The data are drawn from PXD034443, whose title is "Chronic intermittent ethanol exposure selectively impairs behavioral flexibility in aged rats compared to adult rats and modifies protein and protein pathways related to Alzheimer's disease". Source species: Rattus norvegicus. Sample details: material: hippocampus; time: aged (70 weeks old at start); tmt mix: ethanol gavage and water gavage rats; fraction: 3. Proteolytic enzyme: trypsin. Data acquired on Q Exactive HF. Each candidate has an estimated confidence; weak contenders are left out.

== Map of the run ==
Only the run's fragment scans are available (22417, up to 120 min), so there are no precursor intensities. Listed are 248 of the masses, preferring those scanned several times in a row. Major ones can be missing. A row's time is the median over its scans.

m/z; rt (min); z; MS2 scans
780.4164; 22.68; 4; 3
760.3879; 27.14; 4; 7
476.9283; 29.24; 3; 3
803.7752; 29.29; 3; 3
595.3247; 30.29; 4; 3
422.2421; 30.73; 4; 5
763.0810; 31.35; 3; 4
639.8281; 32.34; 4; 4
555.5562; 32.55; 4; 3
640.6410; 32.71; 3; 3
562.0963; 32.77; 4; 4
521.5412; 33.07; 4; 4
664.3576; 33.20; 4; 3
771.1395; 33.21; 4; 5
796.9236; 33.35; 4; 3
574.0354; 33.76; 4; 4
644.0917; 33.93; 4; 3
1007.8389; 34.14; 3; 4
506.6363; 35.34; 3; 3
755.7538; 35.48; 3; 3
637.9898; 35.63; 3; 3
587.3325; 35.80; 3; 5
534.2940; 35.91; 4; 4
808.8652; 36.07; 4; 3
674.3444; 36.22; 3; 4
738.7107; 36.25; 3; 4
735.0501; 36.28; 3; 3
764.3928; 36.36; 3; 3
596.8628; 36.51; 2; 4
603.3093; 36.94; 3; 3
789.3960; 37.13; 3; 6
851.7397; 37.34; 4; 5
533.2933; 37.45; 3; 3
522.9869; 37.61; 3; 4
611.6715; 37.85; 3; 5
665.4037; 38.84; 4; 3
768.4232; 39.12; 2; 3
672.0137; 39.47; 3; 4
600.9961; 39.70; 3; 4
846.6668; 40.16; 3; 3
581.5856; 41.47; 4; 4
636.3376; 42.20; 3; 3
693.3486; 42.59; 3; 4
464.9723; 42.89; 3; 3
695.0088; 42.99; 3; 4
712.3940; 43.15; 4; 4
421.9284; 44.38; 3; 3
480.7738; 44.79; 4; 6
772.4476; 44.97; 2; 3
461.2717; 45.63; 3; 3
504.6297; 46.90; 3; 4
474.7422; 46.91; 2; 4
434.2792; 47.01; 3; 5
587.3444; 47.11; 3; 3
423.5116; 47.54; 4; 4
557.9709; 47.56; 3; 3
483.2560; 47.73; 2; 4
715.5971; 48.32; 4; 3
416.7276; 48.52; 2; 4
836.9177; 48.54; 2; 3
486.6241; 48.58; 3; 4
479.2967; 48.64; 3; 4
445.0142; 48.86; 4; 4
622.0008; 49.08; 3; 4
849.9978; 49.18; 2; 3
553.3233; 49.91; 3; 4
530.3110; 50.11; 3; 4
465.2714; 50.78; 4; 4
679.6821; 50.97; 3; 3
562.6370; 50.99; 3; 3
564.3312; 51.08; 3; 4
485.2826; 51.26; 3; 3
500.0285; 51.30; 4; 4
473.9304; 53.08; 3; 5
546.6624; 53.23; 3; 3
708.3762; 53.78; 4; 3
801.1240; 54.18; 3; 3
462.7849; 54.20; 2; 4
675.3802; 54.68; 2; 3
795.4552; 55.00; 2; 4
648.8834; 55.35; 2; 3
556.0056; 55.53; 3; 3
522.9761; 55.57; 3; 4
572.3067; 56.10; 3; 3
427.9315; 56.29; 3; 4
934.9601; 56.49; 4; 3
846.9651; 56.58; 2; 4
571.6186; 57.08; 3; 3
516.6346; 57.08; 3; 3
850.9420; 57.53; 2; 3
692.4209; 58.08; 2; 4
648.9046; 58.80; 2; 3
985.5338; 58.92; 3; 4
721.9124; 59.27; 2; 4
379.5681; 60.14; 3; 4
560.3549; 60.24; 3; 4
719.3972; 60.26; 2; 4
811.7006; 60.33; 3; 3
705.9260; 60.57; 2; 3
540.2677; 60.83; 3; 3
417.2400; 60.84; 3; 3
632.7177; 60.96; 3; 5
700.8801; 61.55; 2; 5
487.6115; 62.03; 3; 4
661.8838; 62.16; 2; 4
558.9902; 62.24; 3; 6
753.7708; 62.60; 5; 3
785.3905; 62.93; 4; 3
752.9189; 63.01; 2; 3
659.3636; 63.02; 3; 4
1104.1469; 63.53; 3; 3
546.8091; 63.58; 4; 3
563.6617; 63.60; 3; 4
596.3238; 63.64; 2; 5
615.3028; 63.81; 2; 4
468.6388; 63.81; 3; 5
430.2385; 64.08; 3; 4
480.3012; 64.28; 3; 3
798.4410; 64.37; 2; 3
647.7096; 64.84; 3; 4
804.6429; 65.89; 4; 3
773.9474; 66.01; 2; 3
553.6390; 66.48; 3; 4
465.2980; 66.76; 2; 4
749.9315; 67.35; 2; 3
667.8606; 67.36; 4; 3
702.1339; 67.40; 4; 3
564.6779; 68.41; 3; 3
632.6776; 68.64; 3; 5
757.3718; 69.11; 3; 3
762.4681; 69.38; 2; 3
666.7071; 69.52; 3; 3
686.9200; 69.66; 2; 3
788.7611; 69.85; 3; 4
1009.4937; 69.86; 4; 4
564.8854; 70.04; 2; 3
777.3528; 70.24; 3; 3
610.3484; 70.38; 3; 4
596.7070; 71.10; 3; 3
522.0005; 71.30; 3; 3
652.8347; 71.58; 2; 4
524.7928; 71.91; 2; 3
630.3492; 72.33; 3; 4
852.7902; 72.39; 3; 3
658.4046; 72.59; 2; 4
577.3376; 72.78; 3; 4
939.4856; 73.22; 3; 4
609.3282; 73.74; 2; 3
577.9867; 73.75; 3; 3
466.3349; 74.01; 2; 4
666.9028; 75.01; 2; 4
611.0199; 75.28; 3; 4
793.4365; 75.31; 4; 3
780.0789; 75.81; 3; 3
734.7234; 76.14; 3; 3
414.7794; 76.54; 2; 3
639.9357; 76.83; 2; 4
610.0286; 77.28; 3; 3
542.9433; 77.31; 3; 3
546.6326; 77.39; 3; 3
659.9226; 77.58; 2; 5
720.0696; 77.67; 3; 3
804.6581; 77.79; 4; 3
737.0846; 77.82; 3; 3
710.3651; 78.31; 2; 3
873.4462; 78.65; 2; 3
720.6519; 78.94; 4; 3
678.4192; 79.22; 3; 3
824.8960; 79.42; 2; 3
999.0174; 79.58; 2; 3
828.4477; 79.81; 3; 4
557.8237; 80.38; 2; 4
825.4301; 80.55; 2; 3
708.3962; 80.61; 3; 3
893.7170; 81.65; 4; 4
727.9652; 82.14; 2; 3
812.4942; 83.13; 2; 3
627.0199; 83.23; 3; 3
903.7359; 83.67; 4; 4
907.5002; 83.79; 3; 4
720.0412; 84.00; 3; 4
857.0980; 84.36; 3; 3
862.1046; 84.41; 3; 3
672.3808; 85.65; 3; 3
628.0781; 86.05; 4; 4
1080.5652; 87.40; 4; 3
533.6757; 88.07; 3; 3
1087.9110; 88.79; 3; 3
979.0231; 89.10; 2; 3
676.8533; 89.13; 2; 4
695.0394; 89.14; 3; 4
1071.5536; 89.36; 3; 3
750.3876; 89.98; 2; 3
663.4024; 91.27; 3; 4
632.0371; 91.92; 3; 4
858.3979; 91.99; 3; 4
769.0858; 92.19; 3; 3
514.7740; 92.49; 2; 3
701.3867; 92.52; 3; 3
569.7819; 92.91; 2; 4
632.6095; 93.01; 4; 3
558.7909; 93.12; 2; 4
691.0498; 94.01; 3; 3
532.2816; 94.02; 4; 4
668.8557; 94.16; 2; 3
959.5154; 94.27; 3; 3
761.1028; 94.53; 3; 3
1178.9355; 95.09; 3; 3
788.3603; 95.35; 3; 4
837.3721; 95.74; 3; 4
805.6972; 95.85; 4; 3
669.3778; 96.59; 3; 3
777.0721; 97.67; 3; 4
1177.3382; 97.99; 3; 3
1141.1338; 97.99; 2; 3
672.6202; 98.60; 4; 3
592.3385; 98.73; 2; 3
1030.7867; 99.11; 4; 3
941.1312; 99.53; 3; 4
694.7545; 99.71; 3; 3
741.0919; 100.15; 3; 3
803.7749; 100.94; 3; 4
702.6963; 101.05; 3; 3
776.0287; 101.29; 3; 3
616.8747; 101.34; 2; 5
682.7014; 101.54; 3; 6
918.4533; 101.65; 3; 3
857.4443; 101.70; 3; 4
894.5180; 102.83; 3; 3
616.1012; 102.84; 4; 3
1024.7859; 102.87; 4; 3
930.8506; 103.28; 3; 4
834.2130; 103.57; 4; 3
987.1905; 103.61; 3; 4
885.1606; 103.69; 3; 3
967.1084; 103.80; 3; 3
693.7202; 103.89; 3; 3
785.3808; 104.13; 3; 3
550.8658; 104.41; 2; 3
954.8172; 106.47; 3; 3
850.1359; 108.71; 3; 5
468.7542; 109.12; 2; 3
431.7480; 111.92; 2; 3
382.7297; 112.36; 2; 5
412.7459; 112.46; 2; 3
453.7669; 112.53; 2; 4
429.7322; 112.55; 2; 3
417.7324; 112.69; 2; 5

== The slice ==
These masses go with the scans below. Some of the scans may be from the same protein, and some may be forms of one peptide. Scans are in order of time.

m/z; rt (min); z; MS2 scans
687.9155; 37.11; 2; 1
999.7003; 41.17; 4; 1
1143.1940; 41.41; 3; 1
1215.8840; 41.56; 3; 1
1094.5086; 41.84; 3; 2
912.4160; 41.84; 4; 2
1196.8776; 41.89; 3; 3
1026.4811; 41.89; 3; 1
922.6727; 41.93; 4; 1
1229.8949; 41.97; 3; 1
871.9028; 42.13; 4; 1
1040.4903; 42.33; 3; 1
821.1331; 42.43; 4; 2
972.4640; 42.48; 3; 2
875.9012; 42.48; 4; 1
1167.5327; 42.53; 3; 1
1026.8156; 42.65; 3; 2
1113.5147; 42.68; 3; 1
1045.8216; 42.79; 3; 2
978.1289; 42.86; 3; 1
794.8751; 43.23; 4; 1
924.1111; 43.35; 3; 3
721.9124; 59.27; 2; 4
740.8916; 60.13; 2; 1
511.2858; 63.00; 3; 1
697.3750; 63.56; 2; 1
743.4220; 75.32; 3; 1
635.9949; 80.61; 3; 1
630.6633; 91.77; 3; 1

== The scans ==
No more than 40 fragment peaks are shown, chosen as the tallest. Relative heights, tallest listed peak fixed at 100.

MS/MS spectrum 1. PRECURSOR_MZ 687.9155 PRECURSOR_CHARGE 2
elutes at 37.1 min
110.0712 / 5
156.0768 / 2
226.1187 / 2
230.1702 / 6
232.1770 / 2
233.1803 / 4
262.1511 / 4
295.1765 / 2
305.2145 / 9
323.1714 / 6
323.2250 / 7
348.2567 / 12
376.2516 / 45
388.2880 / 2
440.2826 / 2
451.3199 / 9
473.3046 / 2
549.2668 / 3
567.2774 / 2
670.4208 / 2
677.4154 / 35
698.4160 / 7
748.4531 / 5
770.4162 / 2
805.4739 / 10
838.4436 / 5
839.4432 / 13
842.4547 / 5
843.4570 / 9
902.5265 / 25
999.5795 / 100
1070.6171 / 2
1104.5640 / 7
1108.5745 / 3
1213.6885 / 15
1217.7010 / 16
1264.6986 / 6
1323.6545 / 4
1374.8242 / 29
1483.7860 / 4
Best match: [TMTpro]-APPGAPEK[TMTpro]
Certainty: confident, 99%
Protein: Synaptophysin (Syp, P07825)
Fragment ions: y1 451.3199, y3 677.4154, y4 748.4531, y5 805.4739, y6 902.5265, y7 999.5795, b1 376.2516, b2 473.3046, b5 698.4160, a1 348.2567, a5 670.4208, precursor 1374.8242, internal PGA 226.1187, internal PPGA 323.1714, internal PPGAPE 549.2668, cleaved tag 305.2145

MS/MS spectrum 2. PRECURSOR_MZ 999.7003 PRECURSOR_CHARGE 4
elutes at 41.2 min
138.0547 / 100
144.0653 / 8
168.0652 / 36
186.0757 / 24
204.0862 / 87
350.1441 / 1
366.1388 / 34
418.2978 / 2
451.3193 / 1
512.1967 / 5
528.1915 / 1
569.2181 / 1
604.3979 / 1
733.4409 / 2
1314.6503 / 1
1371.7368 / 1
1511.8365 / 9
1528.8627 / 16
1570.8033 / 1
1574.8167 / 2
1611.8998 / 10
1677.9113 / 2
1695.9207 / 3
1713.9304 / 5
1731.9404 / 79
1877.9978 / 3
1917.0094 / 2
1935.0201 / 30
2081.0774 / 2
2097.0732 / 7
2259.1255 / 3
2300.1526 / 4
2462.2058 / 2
Best match: [TMTpro]-LSVEC[Carbamidomethyl]ANK[TMTpro] plus an N-glycan near 2467 Da; its composition is open
Certainty: probable, 90%
Protein: Synaptophysin (Syp, P07825)
Fragment ions: y1 451.3193, b1 418.2978, b3 604.3979, b4 733.4409, HexNAc fragment oxonium 138.0547, HexNAc fragment oxonium 144.0653, HexNAc-2H2O oxonium 168.0652, HexNAc-H2O oxonium 186.0757, HexNAc oxonium 204.0862, HexHexNAc oxonium 366.1388, HexHexNAcFuc oxonium 512.1967, Hex2HexNAc oxonium 528.1915, Y0 1528.8627, Y1 1731.9404, Y1+Fuc 1877.9978, Y2 1935.0201, Y2+Fuc 2081.0774, Y3 2097.0732, Y4 2259.1255

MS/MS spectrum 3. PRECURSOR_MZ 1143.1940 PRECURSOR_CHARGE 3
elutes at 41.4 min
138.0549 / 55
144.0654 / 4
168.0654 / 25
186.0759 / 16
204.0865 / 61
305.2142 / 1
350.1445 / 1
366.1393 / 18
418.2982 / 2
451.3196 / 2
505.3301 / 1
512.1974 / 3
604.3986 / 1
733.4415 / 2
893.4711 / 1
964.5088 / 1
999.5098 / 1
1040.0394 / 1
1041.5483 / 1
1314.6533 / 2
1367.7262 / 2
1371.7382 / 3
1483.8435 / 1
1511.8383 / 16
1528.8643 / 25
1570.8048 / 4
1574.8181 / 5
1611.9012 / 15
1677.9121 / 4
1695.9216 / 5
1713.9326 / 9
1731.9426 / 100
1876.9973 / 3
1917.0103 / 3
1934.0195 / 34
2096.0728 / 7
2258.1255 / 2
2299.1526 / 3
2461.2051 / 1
Best match: [TMTpro]-LSVEC[Carbamidomethyl]ANK[TMTpro], glycosylated (about 1899 Da of glycan, composition uncertain)
Certainty: probable, 90%
Protein: Synaptophysin (Syp, P07825)
Fragment ions: y1 451.3196, b1 418.2982, b2 505.3301, b3 604.3986, b4 733.4415, b5 893.4711, b6 964.5088, HexNAc fragment oxonium 138.0549, HexNAc fragment oxonium 144.0654, HexNAc-2H2O oxonium 168.0654, HexNAc-H2O oxonium 186.0759, HexNAc oxonium 204.0865, HexHexNAc oxonium 366.1393, HexHexNAcFuc oxonium 512.1974, Y0 1528.8643, Y1 1731.9426, cleaved tag 305.2142

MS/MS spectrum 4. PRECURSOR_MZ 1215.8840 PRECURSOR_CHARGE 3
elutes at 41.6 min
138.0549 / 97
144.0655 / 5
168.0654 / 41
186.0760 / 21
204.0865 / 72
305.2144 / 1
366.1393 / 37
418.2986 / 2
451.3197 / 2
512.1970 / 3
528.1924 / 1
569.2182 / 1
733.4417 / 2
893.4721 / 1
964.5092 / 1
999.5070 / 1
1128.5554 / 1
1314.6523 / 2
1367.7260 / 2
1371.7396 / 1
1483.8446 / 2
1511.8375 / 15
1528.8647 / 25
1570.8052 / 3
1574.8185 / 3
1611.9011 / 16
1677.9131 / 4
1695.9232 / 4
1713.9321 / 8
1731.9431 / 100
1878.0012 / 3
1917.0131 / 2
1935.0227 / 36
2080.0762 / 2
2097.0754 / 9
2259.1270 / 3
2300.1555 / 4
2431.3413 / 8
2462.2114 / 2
Best match: [TMTpro]-LSVEC[Carbamidomethyl]ANK[TMTpro], glycosylated (about 2117 Da of glycan, composition uncertain)
Certainty: probable, 90%
Protein: Synaptophysin (Syp, P07825)
Fragment ions: y1 451.3197, b1 418.2986, b4 733.4417, b5 893.4721, b6 964.5092, HexNAc fragment oxonium 138.0549, HexNAc fragment oxonium 144.0655, HexNAc-2H2O oxonium 168.0654, HexNAc-H2O oxonium 186.0760, HexNAc oxonium 204.0865, HexHexNAc oxonium 366.1393, Hex2HexNAc oxonium 528.1924, Y0 1528.8647, Y1 1731.9431, Y2 1935.0227, Y3 2097.0754, Y4 2259.1270, cleaved tag 305.2144

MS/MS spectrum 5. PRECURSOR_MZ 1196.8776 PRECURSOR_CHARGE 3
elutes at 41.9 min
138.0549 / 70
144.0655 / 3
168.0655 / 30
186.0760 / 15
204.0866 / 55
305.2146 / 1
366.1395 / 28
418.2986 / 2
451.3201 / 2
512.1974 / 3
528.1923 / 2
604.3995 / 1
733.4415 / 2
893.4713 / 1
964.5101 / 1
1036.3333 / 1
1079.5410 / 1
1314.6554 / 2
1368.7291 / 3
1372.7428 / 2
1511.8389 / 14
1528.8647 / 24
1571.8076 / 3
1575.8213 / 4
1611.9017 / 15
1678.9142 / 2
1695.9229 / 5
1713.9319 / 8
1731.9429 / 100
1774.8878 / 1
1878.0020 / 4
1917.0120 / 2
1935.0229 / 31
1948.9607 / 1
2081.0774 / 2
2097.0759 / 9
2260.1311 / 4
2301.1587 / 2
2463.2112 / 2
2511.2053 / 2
Best match: [TMTpro]-LSVEC[Carbamidomethyl]ANK[TMTpro] plus an N-glycan near 2060 Da; its composition is open
Certainty: probable, 90%
Protein: Synaptophysin (Syp, P07825)
Fragment ions: y1 451.3201, b1 418.2986, b3 604.3995, b4 733.4415, b5 893.4713, b6 964.5101, HexNAc fragment oxonium 138.0549, HexNAc fragment oxonium 144.0655, HexNAc-2H2O oxonium 168.0655, HexNAc-H2O oxonium 186.0760, HexNAc oxonium 204.0866, HexHexNAc oxonium 366.1395, HexHexNAcFuc oxonium 512.1974, Hex2HexNAc oxonium 528.1923, Y0 1528.8647, Y1 1731.9429, Y1+Fuc 1878.0020, Y2 1935.0229, Y2+Fuc 2081.0774, Y3 2097.0759, cleaved tag 305.2146

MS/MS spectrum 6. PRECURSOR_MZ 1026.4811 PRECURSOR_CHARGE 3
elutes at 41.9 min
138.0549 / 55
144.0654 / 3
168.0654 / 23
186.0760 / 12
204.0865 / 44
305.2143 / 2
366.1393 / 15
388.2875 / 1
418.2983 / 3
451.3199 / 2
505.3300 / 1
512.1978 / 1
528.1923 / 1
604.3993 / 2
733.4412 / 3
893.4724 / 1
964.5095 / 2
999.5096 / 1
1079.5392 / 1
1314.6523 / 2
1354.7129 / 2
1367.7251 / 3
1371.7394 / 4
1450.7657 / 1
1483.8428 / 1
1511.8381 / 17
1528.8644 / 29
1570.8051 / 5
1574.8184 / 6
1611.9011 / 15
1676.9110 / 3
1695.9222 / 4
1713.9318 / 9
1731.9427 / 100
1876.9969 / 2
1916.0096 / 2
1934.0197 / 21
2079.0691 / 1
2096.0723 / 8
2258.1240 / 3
Best match: [TMTpro]-LSVEC[Carbamidomethyl]ANK[TMTpro], glycosylated (about 1549 Da of glycan, composition uncertain)
Certainty: probable, 90%
Protein: Synaptophysin (Syp, P07825)
Fragment ions: y1 451.3199, b1 418.2983, b2 505.3300, b3 604.3993, b4 733.4412, b5 893.4724, b6 964.5095, HexNAc fragment oxonium 138.0549, HexNAc fragment oxonium 144.0654, HexNAc-2H2O oxonium 168.0654, HexNAc-H2O oxonium 186.0760, HexNAc oxonium 204.0865, HexHexNAc oxonium 366.1393, Hex2HexNAc oxonium 528.1923, Y0 1528.8644, Y1 1731.9427, cleaved tag 305.2143

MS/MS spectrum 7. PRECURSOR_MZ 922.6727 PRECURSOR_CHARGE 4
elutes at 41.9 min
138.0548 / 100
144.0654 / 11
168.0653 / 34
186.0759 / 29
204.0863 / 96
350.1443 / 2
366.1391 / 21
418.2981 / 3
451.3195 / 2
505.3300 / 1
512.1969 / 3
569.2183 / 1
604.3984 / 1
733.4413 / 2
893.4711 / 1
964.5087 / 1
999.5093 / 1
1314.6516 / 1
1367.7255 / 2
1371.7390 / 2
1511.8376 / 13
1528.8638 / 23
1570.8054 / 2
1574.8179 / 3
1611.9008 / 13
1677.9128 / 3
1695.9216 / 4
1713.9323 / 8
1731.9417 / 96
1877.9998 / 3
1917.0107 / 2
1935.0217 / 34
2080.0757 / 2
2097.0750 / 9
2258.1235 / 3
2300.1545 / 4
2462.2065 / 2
Best match: [TMTpro]-LSVEC[Carbamidomethyl]ANK[TMTpro] with an N-glycan of about 2159 Da, composition not settled
Certainty: probable, 90%
Protein: Synaptophysin (Syp, P07825)
Fragment ions: y1 451.3195, b1 418.2981, b2 505.3300, b3 604.3984, b4 733.4413, b5 893.4711, b6 964.5087, HexNAc fragment oxonium 138.0548, HexNAc fragment oxonium 144.0654, HexNAc-2H2O oxonium 168.0653, HexNAc-H2O oxonium 186.0759, HexNAc oxonium 204.0863, HexHexNAc oxonium 366.1391, HexHexNAcFuc oxonium 512.1969, Y0 1528.8638, Y1 1731.9417, Y1+Fuc 1877.9998, Y2 1935.0217, Y3 2097.0750

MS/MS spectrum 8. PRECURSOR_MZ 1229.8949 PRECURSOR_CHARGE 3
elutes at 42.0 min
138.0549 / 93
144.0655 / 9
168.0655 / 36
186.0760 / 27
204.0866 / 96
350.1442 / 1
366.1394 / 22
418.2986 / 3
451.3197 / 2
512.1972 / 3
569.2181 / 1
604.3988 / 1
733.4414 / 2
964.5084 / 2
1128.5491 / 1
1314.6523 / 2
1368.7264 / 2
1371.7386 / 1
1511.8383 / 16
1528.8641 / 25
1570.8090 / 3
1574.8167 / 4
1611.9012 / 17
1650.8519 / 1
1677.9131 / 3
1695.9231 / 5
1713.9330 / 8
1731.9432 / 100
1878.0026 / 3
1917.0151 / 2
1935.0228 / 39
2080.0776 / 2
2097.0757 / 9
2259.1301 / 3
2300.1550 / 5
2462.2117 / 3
Best match: [TMTpro]-LSVEC[Carbamidomethyl]ANK[TMTpro] with an N-glycan of about 2159 Da, composition not settled
Certainty: probable, 90%
Protein: Synaptophysin (Syp, P07825)
Fragment ions: y1 451.3197, b1 418.2986, b3 604.3988, b4 733.4414, b6 964.5084, HexNAc fragment oxonium 138.0549, HexNAc fragment oxonium 144.0655, HexNAc-2H2O oxonium 168.0655, HexNAc-H2O oxonium 186.0760, HexNAc oxonium 204.0866, HexHexNAc oxonium 366.1394, HexHexNAcFuc oxonium 512.1972, Y0 1528.8641, Y1 1731.9432, Y1+Fuc 1878.0026, Y2 1935.0228, Y3 2097.0757, Y4 2259.1301

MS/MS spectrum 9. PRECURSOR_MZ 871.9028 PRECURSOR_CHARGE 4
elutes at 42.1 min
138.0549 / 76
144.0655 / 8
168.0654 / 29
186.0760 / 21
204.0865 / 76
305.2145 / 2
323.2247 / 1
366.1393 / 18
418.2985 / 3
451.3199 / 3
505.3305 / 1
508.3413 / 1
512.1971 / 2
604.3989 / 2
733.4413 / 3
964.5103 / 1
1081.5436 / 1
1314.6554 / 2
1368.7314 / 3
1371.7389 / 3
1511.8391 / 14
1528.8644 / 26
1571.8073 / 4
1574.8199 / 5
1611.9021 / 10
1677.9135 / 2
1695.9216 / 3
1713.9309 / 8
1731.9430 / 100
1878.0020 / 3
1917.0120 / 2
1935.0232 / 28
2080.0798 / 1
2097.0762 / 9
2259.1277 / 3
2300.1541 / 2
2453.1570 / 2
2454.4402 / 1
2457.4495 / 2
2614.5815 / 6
Best match: [TMTpro]-LSVEC[Carbamidomethyl]ANK[TMTpro], glycosylated (about 1956 Da of glycan, composition uncertain)
Certainty: probable, 90%
Protein: Synaptophysin (Syp, P07825)
Fragment ions: y1 451.3199, b1 418.2985, b2 505.3305, b3 604.3989, b4 733.4413, b6 964.5103, HexNAc fragment oxonium 138.0549, HexNAc fragment oxonium 144.0655, HexNAc-2H2O oxonium 168.0654, HexNAc-H2O oxonium 186.0760, HexNAc oxonium 204.0865, HexHexNAc oxonium 366.1393, HexHexNAcFuc oxonium 512.1971, Y0 1528.8644, Y1 1731.9430, Y1+Fuc 1878.0020, Y2 1935.0232, Y3 2097.0762, Y4 2259.1277, cleaved tag 305.2145

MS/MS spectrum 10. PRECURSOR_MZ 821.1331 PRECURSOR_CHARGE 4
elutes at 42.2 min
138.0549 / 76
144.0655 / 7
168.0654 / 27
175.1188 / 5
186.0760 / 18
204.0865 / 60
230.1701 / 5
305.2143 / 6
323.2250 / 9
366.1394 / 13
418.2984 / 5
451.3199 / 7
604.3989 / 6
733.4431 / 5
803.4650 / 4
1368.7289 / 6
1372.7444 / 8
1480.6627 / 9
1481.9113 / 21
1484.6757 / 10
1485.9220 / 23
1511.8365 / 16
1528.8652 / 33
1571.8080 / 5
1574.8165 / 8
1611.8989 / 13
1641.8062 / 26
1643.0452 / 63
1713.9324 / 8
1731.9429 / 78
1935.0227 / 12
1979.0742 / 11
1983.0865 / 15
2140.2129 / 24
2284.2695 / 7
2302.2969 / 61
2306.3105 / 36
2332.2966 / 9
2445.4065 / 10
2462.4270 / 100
Best match: [TMTpro]-LSVEC[Carbamidomethyl]ANK[TMTpro], glycosylated (about 1753 Da of glycan, composition uncertain)
Certainty: probable, 90%
Protein: Synaptophysin (Syp, P07825)
Fragment ions: y1 451.3199, b1 418.2984, b3 604.3989, b4 733.4431, HexNAc fragment oxonium 138.0549, HexNAc fragment oxonium 144.0655, HexNAc-2H2O oxonium 168.0654, HexNAc-H2O oxonium 186.0760, HexNAc oxonium 204.0865, HexHexNAc oxonium 366.1394, Y0 1528.8652, Y1 1731.9429, Y2 1935.0227, cleaved tag 305.2143

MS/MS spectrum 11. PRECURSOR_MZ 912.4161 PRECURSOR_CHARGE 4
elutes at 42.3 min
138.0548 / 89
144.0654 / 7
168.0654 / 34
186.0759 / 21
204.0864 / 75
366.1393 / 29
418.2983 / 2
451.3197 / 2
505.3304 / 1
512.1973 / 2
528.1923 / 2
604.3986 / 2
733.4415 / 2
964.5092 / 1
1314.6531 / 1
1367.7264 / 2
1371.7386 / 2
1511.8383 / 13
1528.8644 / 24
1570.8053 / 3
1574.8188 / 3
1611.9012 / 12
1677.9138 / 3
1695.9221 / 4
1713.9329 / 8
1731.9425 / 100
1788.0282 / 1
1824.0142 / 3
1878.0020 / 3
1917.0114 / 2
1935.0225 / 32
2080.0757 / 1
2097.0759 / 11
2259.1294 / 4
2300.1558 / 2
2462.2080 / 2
Best match: [TMTpro]-LSVEC[Carbamidomethyl]ANK[TMTpro], glycosylated (about 2118 Da of glycan, composition uncertain)
Certainty: probable, 90%
Protein: Synaptophysin (Syp, P07825)
Fragment ions: y1 451.3197, b1 418.2983, b2 505.3304, b3 604.3986, b4 733.4415, b6 964.5092, HexNAc fragment oxonium 138.0548, HexNAc fragment oxonium 144.0654, HexNAc-2H2O oxonium 168.0654, HexNAc-H2O oxonium 186.0759, HexNAc oxonium 204.0864, HexHexNAc oxonium 366.1393, HexHexNAcFuc oxonium 512.1973, Hex2HexNAc oxonium 528.1923, Y0 1528.8644, Y1 1731.9425, Y1+Fuc 1878.0020, Y2 1935.0225, Y3 2097.0759, Y4 2259.1294

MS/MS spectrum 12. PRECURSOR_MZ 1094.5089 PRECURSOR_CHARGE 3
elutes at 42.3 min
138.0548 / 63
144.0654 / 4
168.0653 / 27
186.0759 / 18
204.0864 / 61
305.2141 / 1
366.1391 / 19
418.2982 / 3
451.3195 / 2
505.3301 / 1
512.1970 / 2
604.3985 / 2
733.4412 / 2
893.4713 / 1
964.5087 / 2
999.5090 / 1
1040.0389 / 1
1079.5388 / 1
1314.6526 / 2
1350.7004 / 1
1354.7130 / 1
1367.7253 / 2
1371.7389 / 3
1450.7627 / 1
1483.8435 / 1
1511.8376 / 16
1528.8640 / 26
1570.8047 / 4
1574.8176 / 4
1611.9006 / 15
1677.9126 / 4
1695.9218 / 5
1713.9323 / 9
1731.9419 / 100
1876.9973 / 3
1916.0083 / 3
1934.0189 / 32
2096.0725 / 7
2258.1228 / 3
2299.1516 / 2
Best match: [TMTpro]-LSVEC[Carbamidomethyl]ANK[TMTpro] plus an N-glycan near 1753 Da; its composition is open
Certainty: probable, 90%
Protein: Synaptophysin (Syp, P07825)
Fragment ions: y1 451.3195, b1 418.2982, b2 505.3301, b3 604.3985, b4 733.4412, b5 893.4713, b6 964.5087, HexNAc fragment oxonium 138.0548, HexNAc fragment oxonium 144.0654, HexNAc-2H2O oxonium 168.0653, HexNAc-H2O oxonium 186.0759, HexNAc oxonium 204.0864, HexHexNAc oxonium 366.1391, HexHexNAcFuc oxonium 512.1970, Y0 1528.8640, Y1 1731.9419, cleaved tag 305.2141

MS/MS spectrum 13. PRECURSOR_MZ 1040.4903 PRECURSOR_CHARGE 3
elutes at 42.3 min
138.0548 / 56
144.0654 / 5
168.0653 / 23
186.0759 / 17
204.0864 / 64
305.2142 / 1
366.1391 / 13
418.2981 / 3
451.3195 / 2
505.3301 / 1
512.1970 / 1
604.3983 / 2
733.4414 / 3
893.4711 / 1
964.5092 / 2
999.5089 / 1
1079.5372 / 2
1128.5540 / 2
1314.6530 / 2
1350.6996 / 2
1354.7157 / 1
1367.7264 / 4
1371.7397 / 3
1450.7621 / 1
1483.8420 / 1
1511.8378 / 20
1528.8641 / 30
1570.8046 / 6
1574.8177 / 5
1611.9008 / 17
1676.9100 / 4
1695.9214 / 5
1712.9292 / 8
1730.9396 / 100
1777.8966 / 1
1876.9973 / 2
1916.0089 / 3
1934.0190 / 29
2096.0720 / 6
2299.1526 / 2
Best match: not identified

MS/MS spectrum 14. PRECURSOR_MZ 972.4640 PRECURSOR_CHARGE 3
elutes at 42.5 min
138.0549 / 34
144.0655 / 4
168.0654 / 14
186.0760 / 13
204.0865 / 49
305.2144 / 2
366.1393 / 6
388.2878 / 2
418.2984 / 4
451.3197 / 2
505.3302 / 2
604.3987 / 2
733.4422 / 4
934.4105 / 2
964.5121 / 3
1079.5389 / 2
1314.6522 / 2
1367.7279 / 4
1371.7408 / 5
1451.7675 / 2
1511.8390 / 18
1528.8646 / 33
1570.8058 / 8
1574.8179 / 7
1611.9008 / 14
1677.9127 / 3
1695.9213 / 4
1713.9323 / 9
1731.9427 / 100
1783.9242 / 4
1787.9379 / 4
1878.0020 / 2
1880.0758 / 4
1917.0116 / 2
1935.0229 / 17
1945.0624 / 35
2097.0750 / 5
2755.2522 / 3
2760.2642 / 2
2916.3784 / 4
Best match: [TMTpro]-LSVEC[Carbamidomethyl]ANK[TMTpro], glycosylated (about 1387 Da of glycan, composition uncertain)
Certainty: probable, 90%
Protein: Synaptophysin (Syp, P07825)
Fragment ions: y1 451.3197, b1 418.2984, b2 505.3302, b3 604.3987, b4 733.4422, b6 964.5121, HexNAc fragment oxonium 138.0549, HexNAc fragment oxonium 144.0655, HexNAc-2H2O oxonium 168.0654, HexNAc-H2O oxonium 186.0760, HexNAc oxonium 204.0865, HexHexNAc oxonium 366.1393, Y0 1528.8646, Y1 1731.9427, Y2 1935.0229, Y3 2097.0750, cleaved tag 305.2144

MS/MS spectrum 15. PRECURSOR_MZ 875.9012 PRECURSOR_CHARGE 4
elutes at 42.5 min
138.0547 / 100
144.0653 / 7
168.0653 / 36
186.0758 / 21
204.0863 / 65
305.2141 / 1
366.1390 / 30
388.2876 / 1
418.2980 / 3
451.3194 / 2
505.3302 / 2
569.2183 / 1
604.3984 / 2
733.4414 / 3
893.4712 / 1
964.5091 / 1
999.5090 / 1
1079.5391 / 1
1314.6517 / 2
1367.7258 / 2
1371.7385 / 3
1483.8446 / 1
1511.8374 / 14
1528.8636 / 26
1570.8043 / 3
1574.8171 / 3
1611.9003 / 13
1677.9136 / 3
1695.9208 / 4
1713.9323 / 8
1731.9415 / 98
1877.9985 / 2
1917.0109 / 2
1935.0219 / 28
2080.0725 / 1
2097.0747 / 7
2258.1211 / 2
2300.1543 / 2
Best match: [TMTpro]-LSVEC[Carbamidomethyl]AN[Glycan:HexNAc5Hex5Fuc1]K[TMTpro]
Certainty: probable, 90%
Protein: Synaptophysin (Syp, P07825)
Fragment ions: y1 451.3194, b1 418.2980, b2 505.3302, b3 604.3984, b4 733.4414, b5 893.4712, b6 964.5091, HexNAc fragment oxonium 138.0547, HexNAc fragment oxonium 144.0653, HexNAc-2H2O oxonium 168.0653, HexNAc-H2O oxonium 186.0758, HexNAc oxonium 204.0863, HexHexNAc oxonium 366.1390, Y0 1528.8636, Y1 1731.9415, Y1+Fuc 1877.9985, Y2 1935.0219, Y3 2097.0747, cleaved tag 305.2141

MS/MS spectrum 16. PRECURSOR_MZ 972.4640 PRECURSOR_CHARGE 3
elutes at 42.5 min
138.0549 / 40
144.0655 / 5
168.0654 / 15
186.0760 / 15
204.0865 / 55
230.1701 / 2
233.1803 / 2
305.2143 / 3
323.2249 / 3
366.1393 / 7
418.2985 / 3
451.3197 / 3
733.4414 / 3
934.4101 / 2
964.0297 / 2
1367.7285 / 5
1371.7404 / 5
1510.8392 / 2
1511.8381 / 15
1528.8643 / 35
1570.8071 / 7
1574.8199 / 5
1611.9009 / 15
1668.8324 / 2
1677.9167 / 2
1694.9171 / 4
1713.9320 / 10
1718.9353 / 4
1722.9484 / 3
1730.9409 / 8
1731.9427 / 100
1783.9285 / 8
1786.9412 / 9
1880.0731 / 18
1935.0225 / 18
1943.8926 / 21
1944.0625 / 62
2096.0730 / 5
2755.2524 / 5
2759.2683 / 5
Best match: [TMTpro]-LSVEC[Carbamidomethyl]ANK[TMTpro] carrying about 1387 Da of N-glycan of unsettled composition
Certainty: probable, 90%
Protein: Synaptophysin (Syp, P07825)
Fragment ions: y1 451.3197, b1 418.2985, b4 733.4414, HexNAc fragment oxonium 138.0549, HexNAc fragment oxonium 144.0655, HexNAc-2H2O oxonium 168.0654, HexNAc-H2O oxonium 186.0760, HexNAc oxonium 204.0865, HexHexNAc oxonium 366.1393, Y0 1528.8643, Y1 1731.9427, Y2 1935.0225, cleaved tag 305.2143

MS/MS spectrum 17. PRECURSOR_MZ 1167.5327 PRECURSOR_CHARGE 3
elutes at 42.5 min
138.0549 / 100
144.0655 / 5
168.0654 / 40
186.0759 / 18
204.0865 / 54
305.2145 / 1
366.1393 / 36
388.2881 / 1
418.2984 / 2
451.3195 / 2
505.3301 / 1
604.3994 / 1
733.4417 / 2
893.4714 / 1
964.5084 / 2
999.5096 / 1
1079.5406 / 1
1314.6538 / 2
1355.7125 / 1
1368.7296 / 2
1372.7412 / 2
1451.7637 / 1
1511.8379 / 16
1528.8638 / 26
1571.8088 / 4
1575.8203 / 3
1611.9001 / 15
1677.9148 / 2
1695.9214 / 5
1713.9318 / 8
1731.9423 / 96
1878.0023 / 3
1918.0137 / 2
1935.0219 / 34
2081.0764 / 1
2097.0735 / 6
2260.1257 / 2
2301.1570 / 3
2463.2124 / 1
Best match: [TMTpro]-LSVEC[Carbamidomethyl]AN[Glycan:HexNAc5Hex5Fuc1]K[TMTpro]
Certainty: probable, 90%
Protein: Synaptophysin (Syp, P07825)
Fragment ions: y1 451.3195, b1 418.2984, b2 505.3301, b3 604.3994, b4 733.4417, b5 893.4714, b6 964.5084, HexNAc fragment oxonium 138.0549, HexNAc fragment oxonium 144.0655, HexNAc-2H2O oxonium 168.0654, HexNAc-H2O oxonium 186.0759, HexNAc oxonium 204.0865, HexHexNAc oxonium 366.1393, Y0 1528.8638, Y1 1731.9423, Y1+Fuc 1878.0023, Y2 1935.0219, Y2+Fuc 2081.0764, Y3 2097.0735, cleaved tag 305.2145

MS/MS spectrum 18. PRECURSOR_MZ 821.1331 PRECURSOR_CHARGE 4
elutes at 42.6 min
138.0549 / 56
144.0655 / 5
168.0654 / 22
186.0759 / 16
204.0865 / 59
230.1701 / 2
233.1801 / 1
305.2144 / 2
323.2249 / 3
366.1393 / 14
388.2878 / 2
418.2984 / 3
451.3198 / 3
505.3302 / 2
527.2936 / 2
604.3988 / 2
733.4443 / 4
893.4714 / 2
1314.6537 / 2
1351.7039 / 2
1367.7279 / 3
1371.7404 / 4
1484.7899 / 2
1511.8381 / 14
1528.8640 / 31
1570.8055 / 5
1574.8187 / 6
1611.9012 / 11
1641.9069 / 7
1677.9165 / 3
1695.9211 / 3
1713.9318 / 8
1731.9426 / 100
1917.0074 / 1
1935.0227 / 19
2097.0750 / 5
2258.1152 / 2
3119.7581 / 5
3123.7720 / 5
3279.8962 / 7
Best match: [TMTpro]-LSVEC[Carbamidomethyl]ANK[TMTpro] carrying about 1753 Da of N-glycan of unsettled composition
Certainty: probable, 90%
Protein: Synaptophysin (Syp, P07825)
Fragment ions: y1 451.3198, b1 418.2984, b2 505.3302, b3 604.3988, b4 733.4443, b5 893.4714, HexNAc fragment oxonium 138.0549, HexNAc fragment oxonium 144.0655, HexNAc-2H2O oxonium 168.0654, HexNAc-H2O oxonium 186.0759, HexNAc oxonium 204.0865, HexHexNAc oxonium 366.1393, Y0 1528.8640, Y1 1731.9426, Y2 1935.0227, Y3 2097.0750, cleaved tag 305.2144

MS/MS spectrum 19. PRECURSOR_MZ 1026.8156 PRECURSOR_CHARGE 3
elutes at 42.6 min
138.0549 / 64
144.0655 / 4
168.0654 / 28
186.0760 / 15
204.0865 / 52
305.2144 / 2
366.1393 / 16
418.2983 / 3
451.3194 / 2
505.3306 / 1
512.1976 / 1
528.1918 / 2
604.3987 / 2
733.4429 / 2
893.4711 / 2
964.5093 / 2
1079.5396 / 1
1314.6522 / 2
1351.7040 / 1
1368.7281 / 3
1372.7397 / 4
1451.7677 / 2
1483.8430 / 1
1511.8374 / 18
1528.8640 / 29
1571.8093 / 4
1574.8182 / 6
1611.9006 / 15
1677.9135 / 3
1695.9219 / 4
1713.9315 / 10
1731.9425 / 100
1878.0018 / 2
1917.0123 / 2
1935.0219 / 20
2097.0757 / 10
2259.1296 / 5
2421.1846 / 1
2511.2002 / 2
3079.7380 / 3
Best match: [TMTpro]-LSVEC[Carbamidomethyl]ANK[TMTpro] with an N-glycan of about 1550 Da, composition not settled
Certainty: probable, 90%
Protein: Synaptophysin (Syp, P07825)
Fragment ions: y1 451.3194, b1 418.2983, b2 505.3306, b3 604.3987, b4 733.4429, b5 893.4711, b6 964.5093, HexNAc fragment oxonium 138.0549, HexNAc fragment oxonium 144.0655, HexNAc-2H2O oxonium 168.0654, HexNAc-H2O oxonium 186.0760, HexNAc oxonium 204.0865, HexHexNAc oxonium 366.1393, HexHexNAcFuc oxonium 512.1976, Hex2HexNAc oxonium 528.1918, Y0 1528.8640, Y1 1731.9425, Y1+Fuc 1878.0018, Y2 1935.0219, Y3 2097.0757, Y4 2259.1296, Y5 2421.1846, cleaved tag 305.2144

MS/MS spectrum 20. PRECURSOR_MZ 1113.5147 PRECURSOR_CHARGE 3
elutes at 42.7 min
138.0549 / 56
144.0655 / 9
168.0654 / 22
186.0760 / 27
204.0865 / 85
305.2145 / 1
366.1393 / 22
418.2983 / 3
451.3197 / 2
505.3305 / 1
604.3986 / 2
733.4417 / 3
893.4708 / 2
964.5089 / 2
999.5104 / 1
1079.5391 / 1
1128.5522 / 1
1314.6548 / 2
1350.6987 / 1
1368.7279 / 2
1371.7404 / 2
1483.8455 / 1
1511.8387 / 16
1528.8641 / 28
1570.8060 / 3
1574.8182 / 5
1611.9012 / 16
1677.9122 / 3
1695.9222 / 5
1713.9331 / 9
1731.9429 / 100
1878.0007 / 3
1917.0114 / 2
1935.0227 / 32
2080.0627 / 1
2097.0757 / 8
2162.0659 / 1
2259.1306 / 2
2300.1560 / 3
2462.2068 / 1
Best match: [TMTpro]-LSVEC[Carbamidomethyl]AN[Glycan:HexNAc5Hex4Fuc1]K[TMTpro]
Certainty: probable, 90%
Protein: Synaptophysin (Syp, P07825)
Fragment ions: y1 451.3197, b1 418.2983, b2 505.3305, b3 604.3986, b4 733.4417, b5 893.4708, b6 964.5089, HexNAc fragment oxonium 138.0549, HexNAc fragment oxonium 144.0655, HexNAc-2H2O oxonium 168.0654, HexNAc-H2O oxonium 186.0760, HexNAc oxonium 204.0865, HexHexNAc oxonium 366.1393, Y0 1528.8641, Y1 1731.9429, Y1+Fuc 1878.0007, Y2 1935.0227, Y3 2097.0757, Y4 2259.1306, cleaved tag 305.2145

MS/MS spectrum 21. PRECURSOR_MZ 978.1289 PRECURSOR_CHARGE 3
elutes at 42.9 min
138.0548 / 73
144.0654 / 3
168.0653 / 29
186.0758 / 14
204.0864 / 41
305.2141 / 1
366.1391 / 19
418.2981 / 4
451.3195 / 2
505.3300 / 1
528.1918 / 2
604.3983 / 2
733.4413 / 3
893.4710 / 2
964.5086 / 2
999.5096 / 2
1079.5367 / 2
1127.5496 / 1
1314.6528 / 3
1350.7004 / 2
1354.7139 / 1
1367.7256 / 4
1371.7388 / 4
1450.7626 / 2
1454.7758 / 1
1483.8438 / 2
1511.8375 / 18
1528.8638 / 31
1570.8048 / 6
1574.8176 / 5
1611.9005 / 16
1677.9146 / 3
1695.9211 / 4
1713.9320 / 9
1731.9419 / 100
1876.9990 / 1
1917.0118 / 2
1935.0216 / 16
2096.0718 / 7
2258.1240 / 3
Best match: [TMTpro]-LSVEC[Carbamidomethyl]ANK[TMTpro] plus an N-glycan near 1404 Da; its composition is open
Certainty: probable, 90%
Protein: Synaptophysin (Syp, P07825)
Fragment ions: y1 451.3195, b1 418.2981, b2 505.3300, b3 604.3983, b4 733.4413, b5 893.4710, b6 964.5086, HexNAc fragment oxonium 138.0548, HexNAc fragment oxonium 144.0654, HexNAc-2H2O oxonium 168.0653, HexNAc-H2O oxonium 186.0758, HexNAc oxonium 204.0864, HexHexNAc oxonium 366.1391, Hex2HexNAc oxonium 528.1918, Y0 1528.8638, Y1 1731.9419, Y2 1935.0216, cleaved tag 305.2141

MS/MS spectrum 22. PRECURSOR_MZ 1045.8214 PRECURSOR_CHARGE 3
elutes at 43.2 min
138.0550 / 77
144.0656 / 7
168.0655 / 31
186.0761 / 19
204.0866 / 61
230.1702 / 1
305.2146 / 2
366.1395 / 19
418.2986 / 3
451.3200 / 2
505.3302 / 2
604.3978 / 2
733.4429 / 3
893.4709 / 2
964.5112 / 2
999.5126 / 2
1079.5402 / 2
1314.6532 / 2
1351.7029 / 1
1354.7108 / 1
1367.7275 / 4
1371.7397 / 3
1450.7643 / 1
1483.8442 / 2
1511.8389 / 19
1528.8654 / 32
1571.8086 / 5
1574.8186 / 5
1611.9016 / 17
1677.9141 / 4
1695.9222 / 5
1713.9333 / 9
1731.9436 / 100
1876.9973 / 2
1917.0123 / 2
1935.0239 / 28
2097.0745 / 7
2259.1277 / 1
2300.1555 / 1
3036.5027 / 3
Best match: [TMTpro]-LSVEC[Carbamidomethyl]ANK[TMTpro] plus an N-glycan near 1607 Da; its composition is open
Certainty: probable, 90%
Protein: Synaptophysin (Syp, P07825)
Fragment ions: y1 451.3200, b1 418.2986, b2 505.3302, b3 604.3978, b4 733.4429, b5 893.4709, b6 964.5112, HexNAc fragment oxonium 138.0550, HexNAc fragment oxonium 144.0656, HexNAc-2H2O oxonium 168.0655, HexNAc-H2O oxonium 186.0761, HexNAc oxonium 204.0866, HexHexNAc oxonium 366.1395, Y0 1528.8654, Y1 1731.9436, Y2 1935.0239, Y3 2097.0745, Y4 2259.1277, cleaved tag 305.2146

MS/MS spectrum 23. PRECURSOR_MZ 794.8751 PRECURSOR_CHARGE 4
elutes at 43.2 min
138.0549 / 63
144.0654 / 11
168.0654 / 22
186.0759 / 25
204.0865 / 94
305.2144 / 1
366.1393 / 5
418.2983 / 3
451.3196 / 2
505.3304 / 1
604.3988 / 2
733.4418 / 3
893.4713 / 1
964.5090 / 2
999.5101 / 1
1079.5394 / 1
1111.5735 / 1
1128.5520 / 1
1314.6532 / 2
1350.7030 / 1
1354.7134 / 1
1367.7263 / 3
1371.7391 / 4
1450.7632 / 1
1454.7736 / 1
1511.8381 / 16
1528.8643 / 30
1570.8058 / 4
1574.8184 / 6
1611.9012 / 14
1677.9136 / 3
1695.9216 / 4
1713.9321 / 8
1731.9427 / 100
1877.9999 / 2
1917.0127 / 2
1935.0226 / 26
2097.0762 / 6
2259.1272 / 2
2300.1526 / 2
Best match: [TMTpro]-LSVEC[Carbamidomethyl]AN[Glycan:HexNAc5Hex3Fuc1]K[TMTpro]
Certainty: probable, 90%
Protein: Synaptophysin (Syp, P07825)
Fragment ions: y1 451.3196, y7 1111.5735, b1 418.2983, b2 505.3304, b3 604.3988, b4 733.4418, b5 893.4713, b6 964.5090, HexNAc fragment oxonium 138.0549, HexNAc fragment oxonium 144.0654, HexNAc-2H2O oxonium 168.0654, HexNAc-H2O oxonium 186.0759, HexNAc oxonium 204.0865, HexHexNAc oxonium 366.1393, Y0 1528.8643, Y1 1731.9427, Y1+Fuc 1877.9999, Y2 1935.0226, Y3 2097.0762, Y4 2259.1272, cleaved tag 305.2144

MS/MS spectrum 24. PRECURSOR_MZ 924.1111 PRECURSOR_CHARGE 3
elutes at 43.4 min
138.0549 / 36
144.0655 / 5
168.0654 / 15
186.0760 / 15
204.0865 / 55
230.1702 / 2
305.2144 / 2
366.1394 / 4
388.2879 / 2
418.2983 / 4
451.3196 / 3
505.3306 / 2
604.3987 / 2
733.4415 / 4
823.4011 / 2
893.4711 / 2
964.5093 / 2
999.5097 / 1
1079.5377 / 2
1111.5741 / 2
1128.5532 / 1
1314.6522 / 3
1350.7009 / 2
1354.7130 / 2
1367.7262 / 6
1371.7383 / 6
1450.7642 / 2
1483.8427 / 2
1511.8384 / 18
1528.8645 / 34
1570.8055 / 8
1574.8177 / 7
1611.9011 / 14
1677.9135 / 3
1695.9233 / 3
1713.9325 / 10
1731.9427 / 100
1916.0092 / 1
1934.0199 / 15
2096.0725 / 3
Best match: [TMTpro]-LSVEC[Carbamidomethyl]ANK[TMTpro] with an N-glycan of about 1241 Da, composition not settled
Certainty: probable, 90%
Protein: Synaptophysin (Syp, P07825)
Fragment ions: y1 451.3196, y7 1111.5741, b1 418.2983, b2 505.3306, b3 604.3987, b4 733.4415, b5 893.4711, b6 964.5093, HexNAc fragment oxonium 138.0549, HexNAc fragment oxonium 144.0655, HexNAc-2H2O oxonium 168.0654, HexNAc-H2O oxonium 186.0760, HexNAc oxonium 204.0865, HexHexNAc oxonium 366.1394, Y0 1528.8645, Y1 1731.9427, cleaved tag 305.2144

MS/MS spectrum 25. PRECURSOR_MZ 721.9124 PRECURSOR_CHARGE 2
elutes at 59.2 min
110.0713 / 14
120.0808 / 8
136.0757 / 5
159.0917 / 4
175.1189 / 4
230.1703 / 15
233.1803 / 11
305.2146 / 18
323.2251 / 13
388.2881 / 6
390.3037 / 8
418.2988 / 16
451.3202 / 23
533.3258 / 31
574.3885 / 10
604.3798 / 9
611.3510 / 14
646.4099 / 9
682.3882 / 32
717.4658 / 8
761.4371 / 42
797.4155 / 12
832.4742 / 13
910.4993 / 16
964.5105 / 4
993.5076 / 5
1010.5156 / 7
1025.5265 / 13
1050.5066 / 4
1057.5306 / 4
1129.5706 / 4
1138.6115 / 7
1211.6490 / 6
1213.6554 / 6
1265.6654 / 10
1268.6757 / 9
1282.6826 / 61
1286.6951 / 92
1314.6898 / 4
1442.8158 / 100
Best match: [TMTpro]-LDLDAC[Carbamidomethyl]K[TMTpro]
Certainty: confident, 99%
Protein: Endophilin-B2 (Sh3glb2, Q5PPJ9)
Fragment ions: y1 451.3202, y2 611.3510, y3 682.3882, y4 797.4155, y5 910.4993, y6 1025.5265, b1 418.2988, b2 533.3258, b3 646.4099, b4 761.4371, b5 832.4742, a1 390.3037, precursor 1442.8158, cleaved tag 305.2146

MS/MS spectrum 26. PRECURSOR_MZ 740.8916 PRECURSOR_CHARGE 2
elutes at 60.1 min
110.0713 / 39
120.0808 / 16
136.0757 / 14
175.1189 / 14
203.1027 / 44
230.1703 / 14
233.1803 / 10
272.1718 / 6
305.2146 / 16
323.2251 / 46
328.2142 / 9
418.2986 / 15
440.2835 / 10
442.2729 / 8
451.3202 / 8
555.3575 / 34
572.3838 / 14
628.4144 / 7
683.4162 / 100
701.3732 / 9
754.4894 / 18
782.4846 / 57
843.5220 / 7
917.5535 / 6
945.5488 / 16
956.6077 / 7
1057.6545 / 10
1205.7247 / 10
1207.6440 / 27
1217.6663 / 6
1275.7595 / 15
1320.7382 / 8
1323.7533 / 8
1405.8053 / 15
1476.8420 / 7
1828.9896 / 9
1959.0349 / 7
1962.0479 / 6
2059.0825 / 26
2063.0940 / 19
Best match: [TMTpro]-LHQVYFDAPS
Certainty: confident, 99%
Protein: Synaptophysin (Syp, P07825)
Fragment ions: y2 203.1027, b1 418.2986, b2 555.3575, b3 683.4162, b4 782.4846, b5 945.5488, b7 1207.6440, a4 754.4894, a5 917.5535, imm. H 110.0713, imm. F 120.0808, imm. Y 136.0757, cleaved tag 305.2146

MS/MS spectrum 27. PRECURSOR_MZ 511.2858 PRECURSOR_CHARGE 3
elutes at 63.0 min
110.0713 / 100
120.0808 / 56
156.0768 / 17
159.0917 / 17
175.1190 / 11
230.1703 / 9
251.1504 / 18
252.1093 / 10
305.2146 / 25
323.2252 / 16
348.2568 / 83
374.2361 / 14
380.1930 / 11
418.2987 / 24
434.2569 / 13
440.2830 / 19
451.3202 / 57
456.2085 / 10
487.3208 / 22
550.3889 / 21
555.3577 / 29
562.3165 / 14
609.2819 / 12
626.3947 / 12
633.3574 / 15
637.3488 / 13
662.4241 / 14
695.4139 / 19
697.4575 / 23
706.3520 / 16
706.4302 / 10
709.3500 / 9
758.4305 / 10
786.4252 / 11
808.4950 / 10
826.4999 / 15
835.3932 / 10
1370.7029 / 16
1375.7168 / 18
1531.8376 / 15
Best match: [TMTpro]-C[Trioxidation]LHEFVK[TMTpro]
Certainty: probable, 90%
Protein: Endophilin-B2 (Sh3glb2, Q5PPJ9)
Fragment ions: y1 451.3202, y2 550.3889, y3 697.4575, y4 826.4999, b1 456.2085, b3 706.3520, b4 835.3932, y4-H2O 808.4950, precursor 1531.8376, internal LHE 380.1930, imm. H 110.0713, imm. F 120.0808, cleaved tag 305.2146

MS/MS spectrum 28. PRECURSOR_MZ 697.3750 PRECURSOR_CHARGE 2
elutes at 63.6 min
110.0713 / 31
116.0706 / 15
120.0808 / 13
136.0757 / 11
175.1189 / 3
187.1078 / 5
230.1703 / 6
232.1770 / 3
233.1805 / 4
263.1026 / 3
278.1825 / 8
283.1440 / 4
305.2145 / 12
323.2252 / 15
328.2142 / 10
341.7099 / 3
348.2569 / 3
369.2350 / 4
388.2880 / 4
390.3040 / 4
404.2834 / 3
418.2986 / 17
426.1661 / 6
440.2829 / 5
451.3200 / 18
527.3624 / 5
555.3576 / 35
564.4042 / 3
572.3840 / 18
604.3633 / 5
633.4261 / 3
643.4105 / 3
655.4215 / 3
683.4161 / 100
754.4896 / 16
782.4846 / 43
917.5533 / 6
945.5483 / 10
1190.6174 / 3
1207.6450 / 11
Relative to scan 26, the neutral mass is about 87.03 Da lighter. The peaks in common include that scan's b1, b2, b3, b4, b5 and b7. Shifted by that mass: scan 26's y2 to 116.0706 (y1 here).
Best match: [TMTpro]-LHQVYFDAP
Certainty: confident, 99%
Protein: Synaptophysin (Syp, P07825)
Fragment ions: y1 116.0706, y2 187.1078, b1 418.2986, b2 555.3576, b3 683.4161, b4 782.4846, b5 945.5483, b7 1207.6450, b7-NH3 1190.6174, a1 390.3040, a2 527.3624, a3 655.4215, a4 754.4896, a5 917.5533, internal FD 263.1026, internal YFD 426.1661, imm. H 110.0713, imm. F 120.0808, imm. Y 136.0757, cleaved tag 305.2145

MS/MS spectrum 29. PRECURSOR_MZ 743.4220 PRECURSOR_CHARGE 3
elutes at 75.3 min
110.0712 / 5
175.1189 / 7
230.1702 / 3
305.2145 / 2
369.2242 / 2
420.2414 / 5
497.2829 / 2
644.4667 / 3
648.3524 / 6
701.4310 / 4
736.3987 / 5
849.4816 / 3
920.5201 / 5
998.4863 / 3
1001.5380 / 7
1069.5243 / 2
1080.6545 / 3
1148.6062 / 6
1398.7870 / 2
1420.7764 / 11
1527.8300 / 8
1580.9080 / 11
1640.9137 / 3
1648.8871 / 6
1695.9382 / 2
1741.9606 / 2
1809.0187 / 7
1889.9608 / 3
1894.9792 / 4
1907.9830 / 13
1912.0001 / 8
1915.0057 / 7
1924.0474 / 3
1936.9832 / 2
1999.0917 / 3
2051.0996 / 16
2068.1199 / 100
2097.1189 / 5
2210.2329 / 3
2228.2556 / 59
Best match: [TMTpro]-DIDK[TMTpro]FGNEITQLAR
Certainty: confident, 99%
Protein: Nuclear protein localization protein 4 homolog (Nploc4, Q9ES54)
Fragment ions: y1 175.1189, y6 701.4310, y9 1001.5380, y10 1148.6062, y11 1580.9080, y12 1695.9382, y13 1809.0187, b1 420.2414, b3 648.3524, b4 1080.6545, b7 1398.7870, b8 1527.8300, b9 1640.9137, b10 1741.9606, precursor 2228.2556, cleaved tag 305.2145

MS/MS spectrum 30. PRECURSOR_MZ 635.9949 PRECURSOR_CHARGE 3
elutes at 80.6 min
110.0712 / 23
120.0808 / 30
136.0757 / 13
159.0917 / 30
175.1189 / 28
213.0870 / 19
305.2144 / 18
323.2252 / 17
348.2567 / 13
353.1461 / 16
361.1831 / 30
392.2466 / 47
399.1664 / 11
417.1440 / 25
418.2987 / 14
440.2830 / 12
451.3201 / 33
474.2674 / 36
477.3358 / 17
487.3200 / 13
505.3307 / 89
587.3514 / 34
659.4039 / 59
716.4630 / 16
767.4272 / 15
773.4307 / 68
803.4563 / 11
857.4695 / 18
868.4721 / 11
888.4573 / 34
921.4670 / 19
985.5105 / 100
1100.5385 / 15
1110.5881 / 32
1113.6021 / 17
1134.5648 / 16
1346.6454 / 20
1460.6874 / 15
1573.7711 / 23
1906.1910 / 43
Best match: [TMTpro]-SLPGM[Oxidation]DPDWLIGER
Certainty: probable, 95%
Protein: Endophilin-B2 (Sh3glb2, Q5PPJ9)
Fragment ions: y1 175.1189, y3 361.1831, y4 474.2674, y5 587.3514, y6 773.4307, y7 888.4573, y8 985.5105, y9 1100.5385, b1 392.2466, b2 505.3307, b4 659.4039, b6 921.4670, b2-H2O 487.3200, b6-CH4SO 857.4695, a2 477.3358, internal DP 213.0870, internal PDW 399.1664, internal PGM[Oxidation]D 417.1440, imm. W 159.0917, cleaved tag 305.2144

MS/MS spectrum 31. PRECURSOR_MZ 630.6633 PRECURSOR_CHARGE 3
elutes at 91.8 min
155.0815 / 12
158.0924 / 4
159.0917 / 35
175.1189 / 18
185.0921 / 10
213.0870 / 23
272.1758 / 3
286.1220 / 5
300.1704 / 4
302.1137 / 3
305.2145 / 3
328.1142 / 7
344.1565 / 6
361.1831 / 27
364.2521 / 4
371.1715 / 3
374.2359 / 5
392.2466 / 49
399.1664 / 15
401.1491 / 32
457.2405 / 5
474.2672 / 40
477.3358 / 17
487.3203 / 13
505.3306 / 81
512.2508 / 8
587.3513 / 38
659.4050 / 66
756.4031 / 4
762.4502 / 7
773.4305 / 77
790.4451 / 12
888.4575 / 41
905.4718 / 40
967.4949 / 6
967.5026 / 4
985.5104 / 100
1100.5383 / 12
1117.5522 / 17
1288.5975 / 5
Compared with scan 30, this peptide measures about 15.99 Da lighter. Recurring here: that scan's y1, y3, y4, y5, y6, y7, y8 and y9. Shifted by that mass: that scan's b6 to 905.4718.
Best match: [TMTpro]-SLPGMDPDWLIGER
Certainty: confident, 99%
Protein: Endophilin-B2 (Sh3glb2, Q5PPJ9)
Fragment ions: y1 175.1189, y3 361.1831, y4 474.2672, y5 587.3513, y6 773.4305, y7 888.4575, y8 985.5104, y9 1100.5383, y11 1288.5975, b1 392.2466, b2 505.3306, b4 659.4050, b5 790.4451, b6 905.4718, b8 1117.5522, y1-NH3 158.0924, y3-NH3 344.1565, y4-NH3 457.2405, y6-NH3 756.4031, y8-H2O 967.5026, b2-H2O 487.3203, a1 364.2521, a2 477.3358, a5 762.4502, internal PG 155.0815, internal DP-CO 185.0921, internal DP 213.0870, internal WL-CO 272.1758, internal PGM 286.1220, internal WL 300.1704, internal DW 302.1137, internal DPD 328.1142, internal PDW 399.1664, internal PGMD 401.1491, internal PDWL 512.2508, imm. W 159.0917, cleaved tag 305.2145

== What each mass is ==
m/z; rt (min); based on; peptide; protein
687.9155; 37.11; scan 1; [TMTpro]-APPGAPEK[TMTpro]; Syp
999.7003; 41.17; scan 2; [TMTpro]-LSVEC[Carbamidomethyl]ANK[TMTpro] carrying about 2467 Da of N-glycan of unsettled composition; Syp
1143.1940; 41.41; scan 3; [TMTpro]-LSVEC[Carbamidomethyl]ANK[TMTpro] plus an N-glycan near 1899 Da; its composition is open; Syp
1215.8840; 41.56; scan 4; [TMTpro]-LSVEC[Carbamidomethyl]ANK[TMTpro] plus an N-glycan near 2117 Da; its composition is open; Syp
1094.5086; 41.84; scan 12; [TMTpro]-LSVEC[Carbamidomethyl]ANK[TMTpro], glycosylated (about 1753 Da of glycan, composition uncertain); Syp
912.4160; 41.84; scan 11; [TMTpro]-LSVEC[Carbamidomethyl]ANK[TMTpro] with an N-glycan of about 2118 Da, composition not settled; Syp
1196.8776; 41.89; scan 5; [TMTpro]-LSVEC[Carbamidomethyl]ANK[TMTpro], glycosylated (about 2060 Da of glycan, composition uncertain); Syp
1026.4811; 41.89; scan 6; [TMTpro]-LSVEC[Carbamidomethyl]ANK[TMTpro] carrying about 1549 Da of N-glycan of unsettled composition; Syp
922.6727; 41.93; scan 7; [TMTpro]-LSVEC[Carbamidomethyl]ANK[TMTpro] with an N-glycan of about 2159 Da, composition not settled; Syp
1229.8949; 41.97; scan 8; [TMTpro]-LSVEC[Carbamidomethyl]ANK[TMTpro], glycosylated (about 2159 Da of glycan, composition uncertain); Syp
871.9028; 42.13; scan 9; [TMTpro]-LSVEC[Carbamidomethyl]ANK[TMTpro] plus an N-glycan near 1956 Da; its composition is open; Syp
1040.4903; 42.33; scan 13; unlabelled; -
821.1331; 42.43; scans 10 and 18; [TMTpro]-LSVEC[Carbamidomethyl]ANK[TMTpro] carrying about 1753 Da of N-glycan of unsettled composition; Syp
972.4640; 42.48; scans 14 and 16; [TMTpro]-LSVEC[Carbamidomethyl]ANK[TMTpro], glycosylated (about 1387 Da of glycan, composition uncertain); Syp
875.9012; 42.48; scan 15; [TMTpro]-LSVEC[Carbamidomethyl]AN[Glycan:HexNAc5Hex5Fuc1]K[TMTpro]; Syp
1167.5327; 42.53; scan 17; [TMTpro]-LSVEC[Carbamidomethyl]AN[Glycan:HexNAc5Hex5Fuc1]K[TMTpro]; Syp
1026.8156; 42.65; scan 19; [TMTpro]-LSVEC[Carbamidomethyl]ANK[TMTpro], glycosylated (about 1550 Da of glycan, composition uncertain); Syp
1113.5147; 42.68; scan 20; [TMTpro]-LSVEC[Carbamidomethyl]AN[Glycan:HexNAc5Hex4Fuc1]K[TMTpro]; Syp
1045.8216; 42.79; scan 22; [TMTpro]-LSVEC[Carbamidomethyl]ANK[TMTpro] carrying about 1607 Da of N-glycan of unsettled composition; Syp
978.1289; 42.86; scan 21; [TMTpro]-LSVEC[Carbamidomethyl]ANK[TMTpro] plus an N-glycan near 1404 Da; its composition is open; Syp
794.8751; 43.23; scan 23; [TMTpro]-LSVEC[Carbamidomethyl]AN[Glycan:HexNAc5Hex3Fuc1]K[TMTpro]; Syp
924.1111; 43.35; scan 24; [TMTpro]-LSVEC[Carbamidomethyl]ANK[TMTpro] plus an N-glycan near 1241 Da; its composition is open; Syp
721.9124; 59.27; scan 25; [TMTpro]-LDLDAC[Carbamidomethyl]K[TMTpro]; Sh3glb2
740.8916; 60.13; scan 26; [TMTpro]-LHQVYFDAPS; Syp
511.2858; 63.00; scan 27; [TMTpro]-C[Trioxidation]LHEFVK[TMTpro]; Sh3glb2
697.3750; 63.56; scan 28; [TMTpro]-LHQVYFDAP; Syp
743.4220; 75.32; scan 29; [TMTpro]-DIDK[TMTpro]FGNEITQLAR; Nploc4
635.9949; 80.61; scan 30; [TMTpro]-SLPGM[Oxidation]DPDWLIGER; Sh3glb2
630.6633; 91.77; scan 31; [TMTpro]-SLPGMDPDWLIGER; Sh3glb2

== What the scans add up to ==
- Scans 1, 2, 3, 4, 5, 6, 7, 8, 9, 10, 11, 12, 14, 15, 16, 17, 18, 19, 20, 21, 22, 23, 24, 26 and 28: 4 peptides of Synaptophysin (Syp, P07825). These scans cover residues 47-54, 71-80 and 230-237 of its 307 residues.
- Scans 25, 27, 30 and 31: 3 peptides of Endophilin-B2 (Sh3glb2, Q5PPJ9). These scans cover residues 167-173, 256-262 and 375-388 of its 404 residues.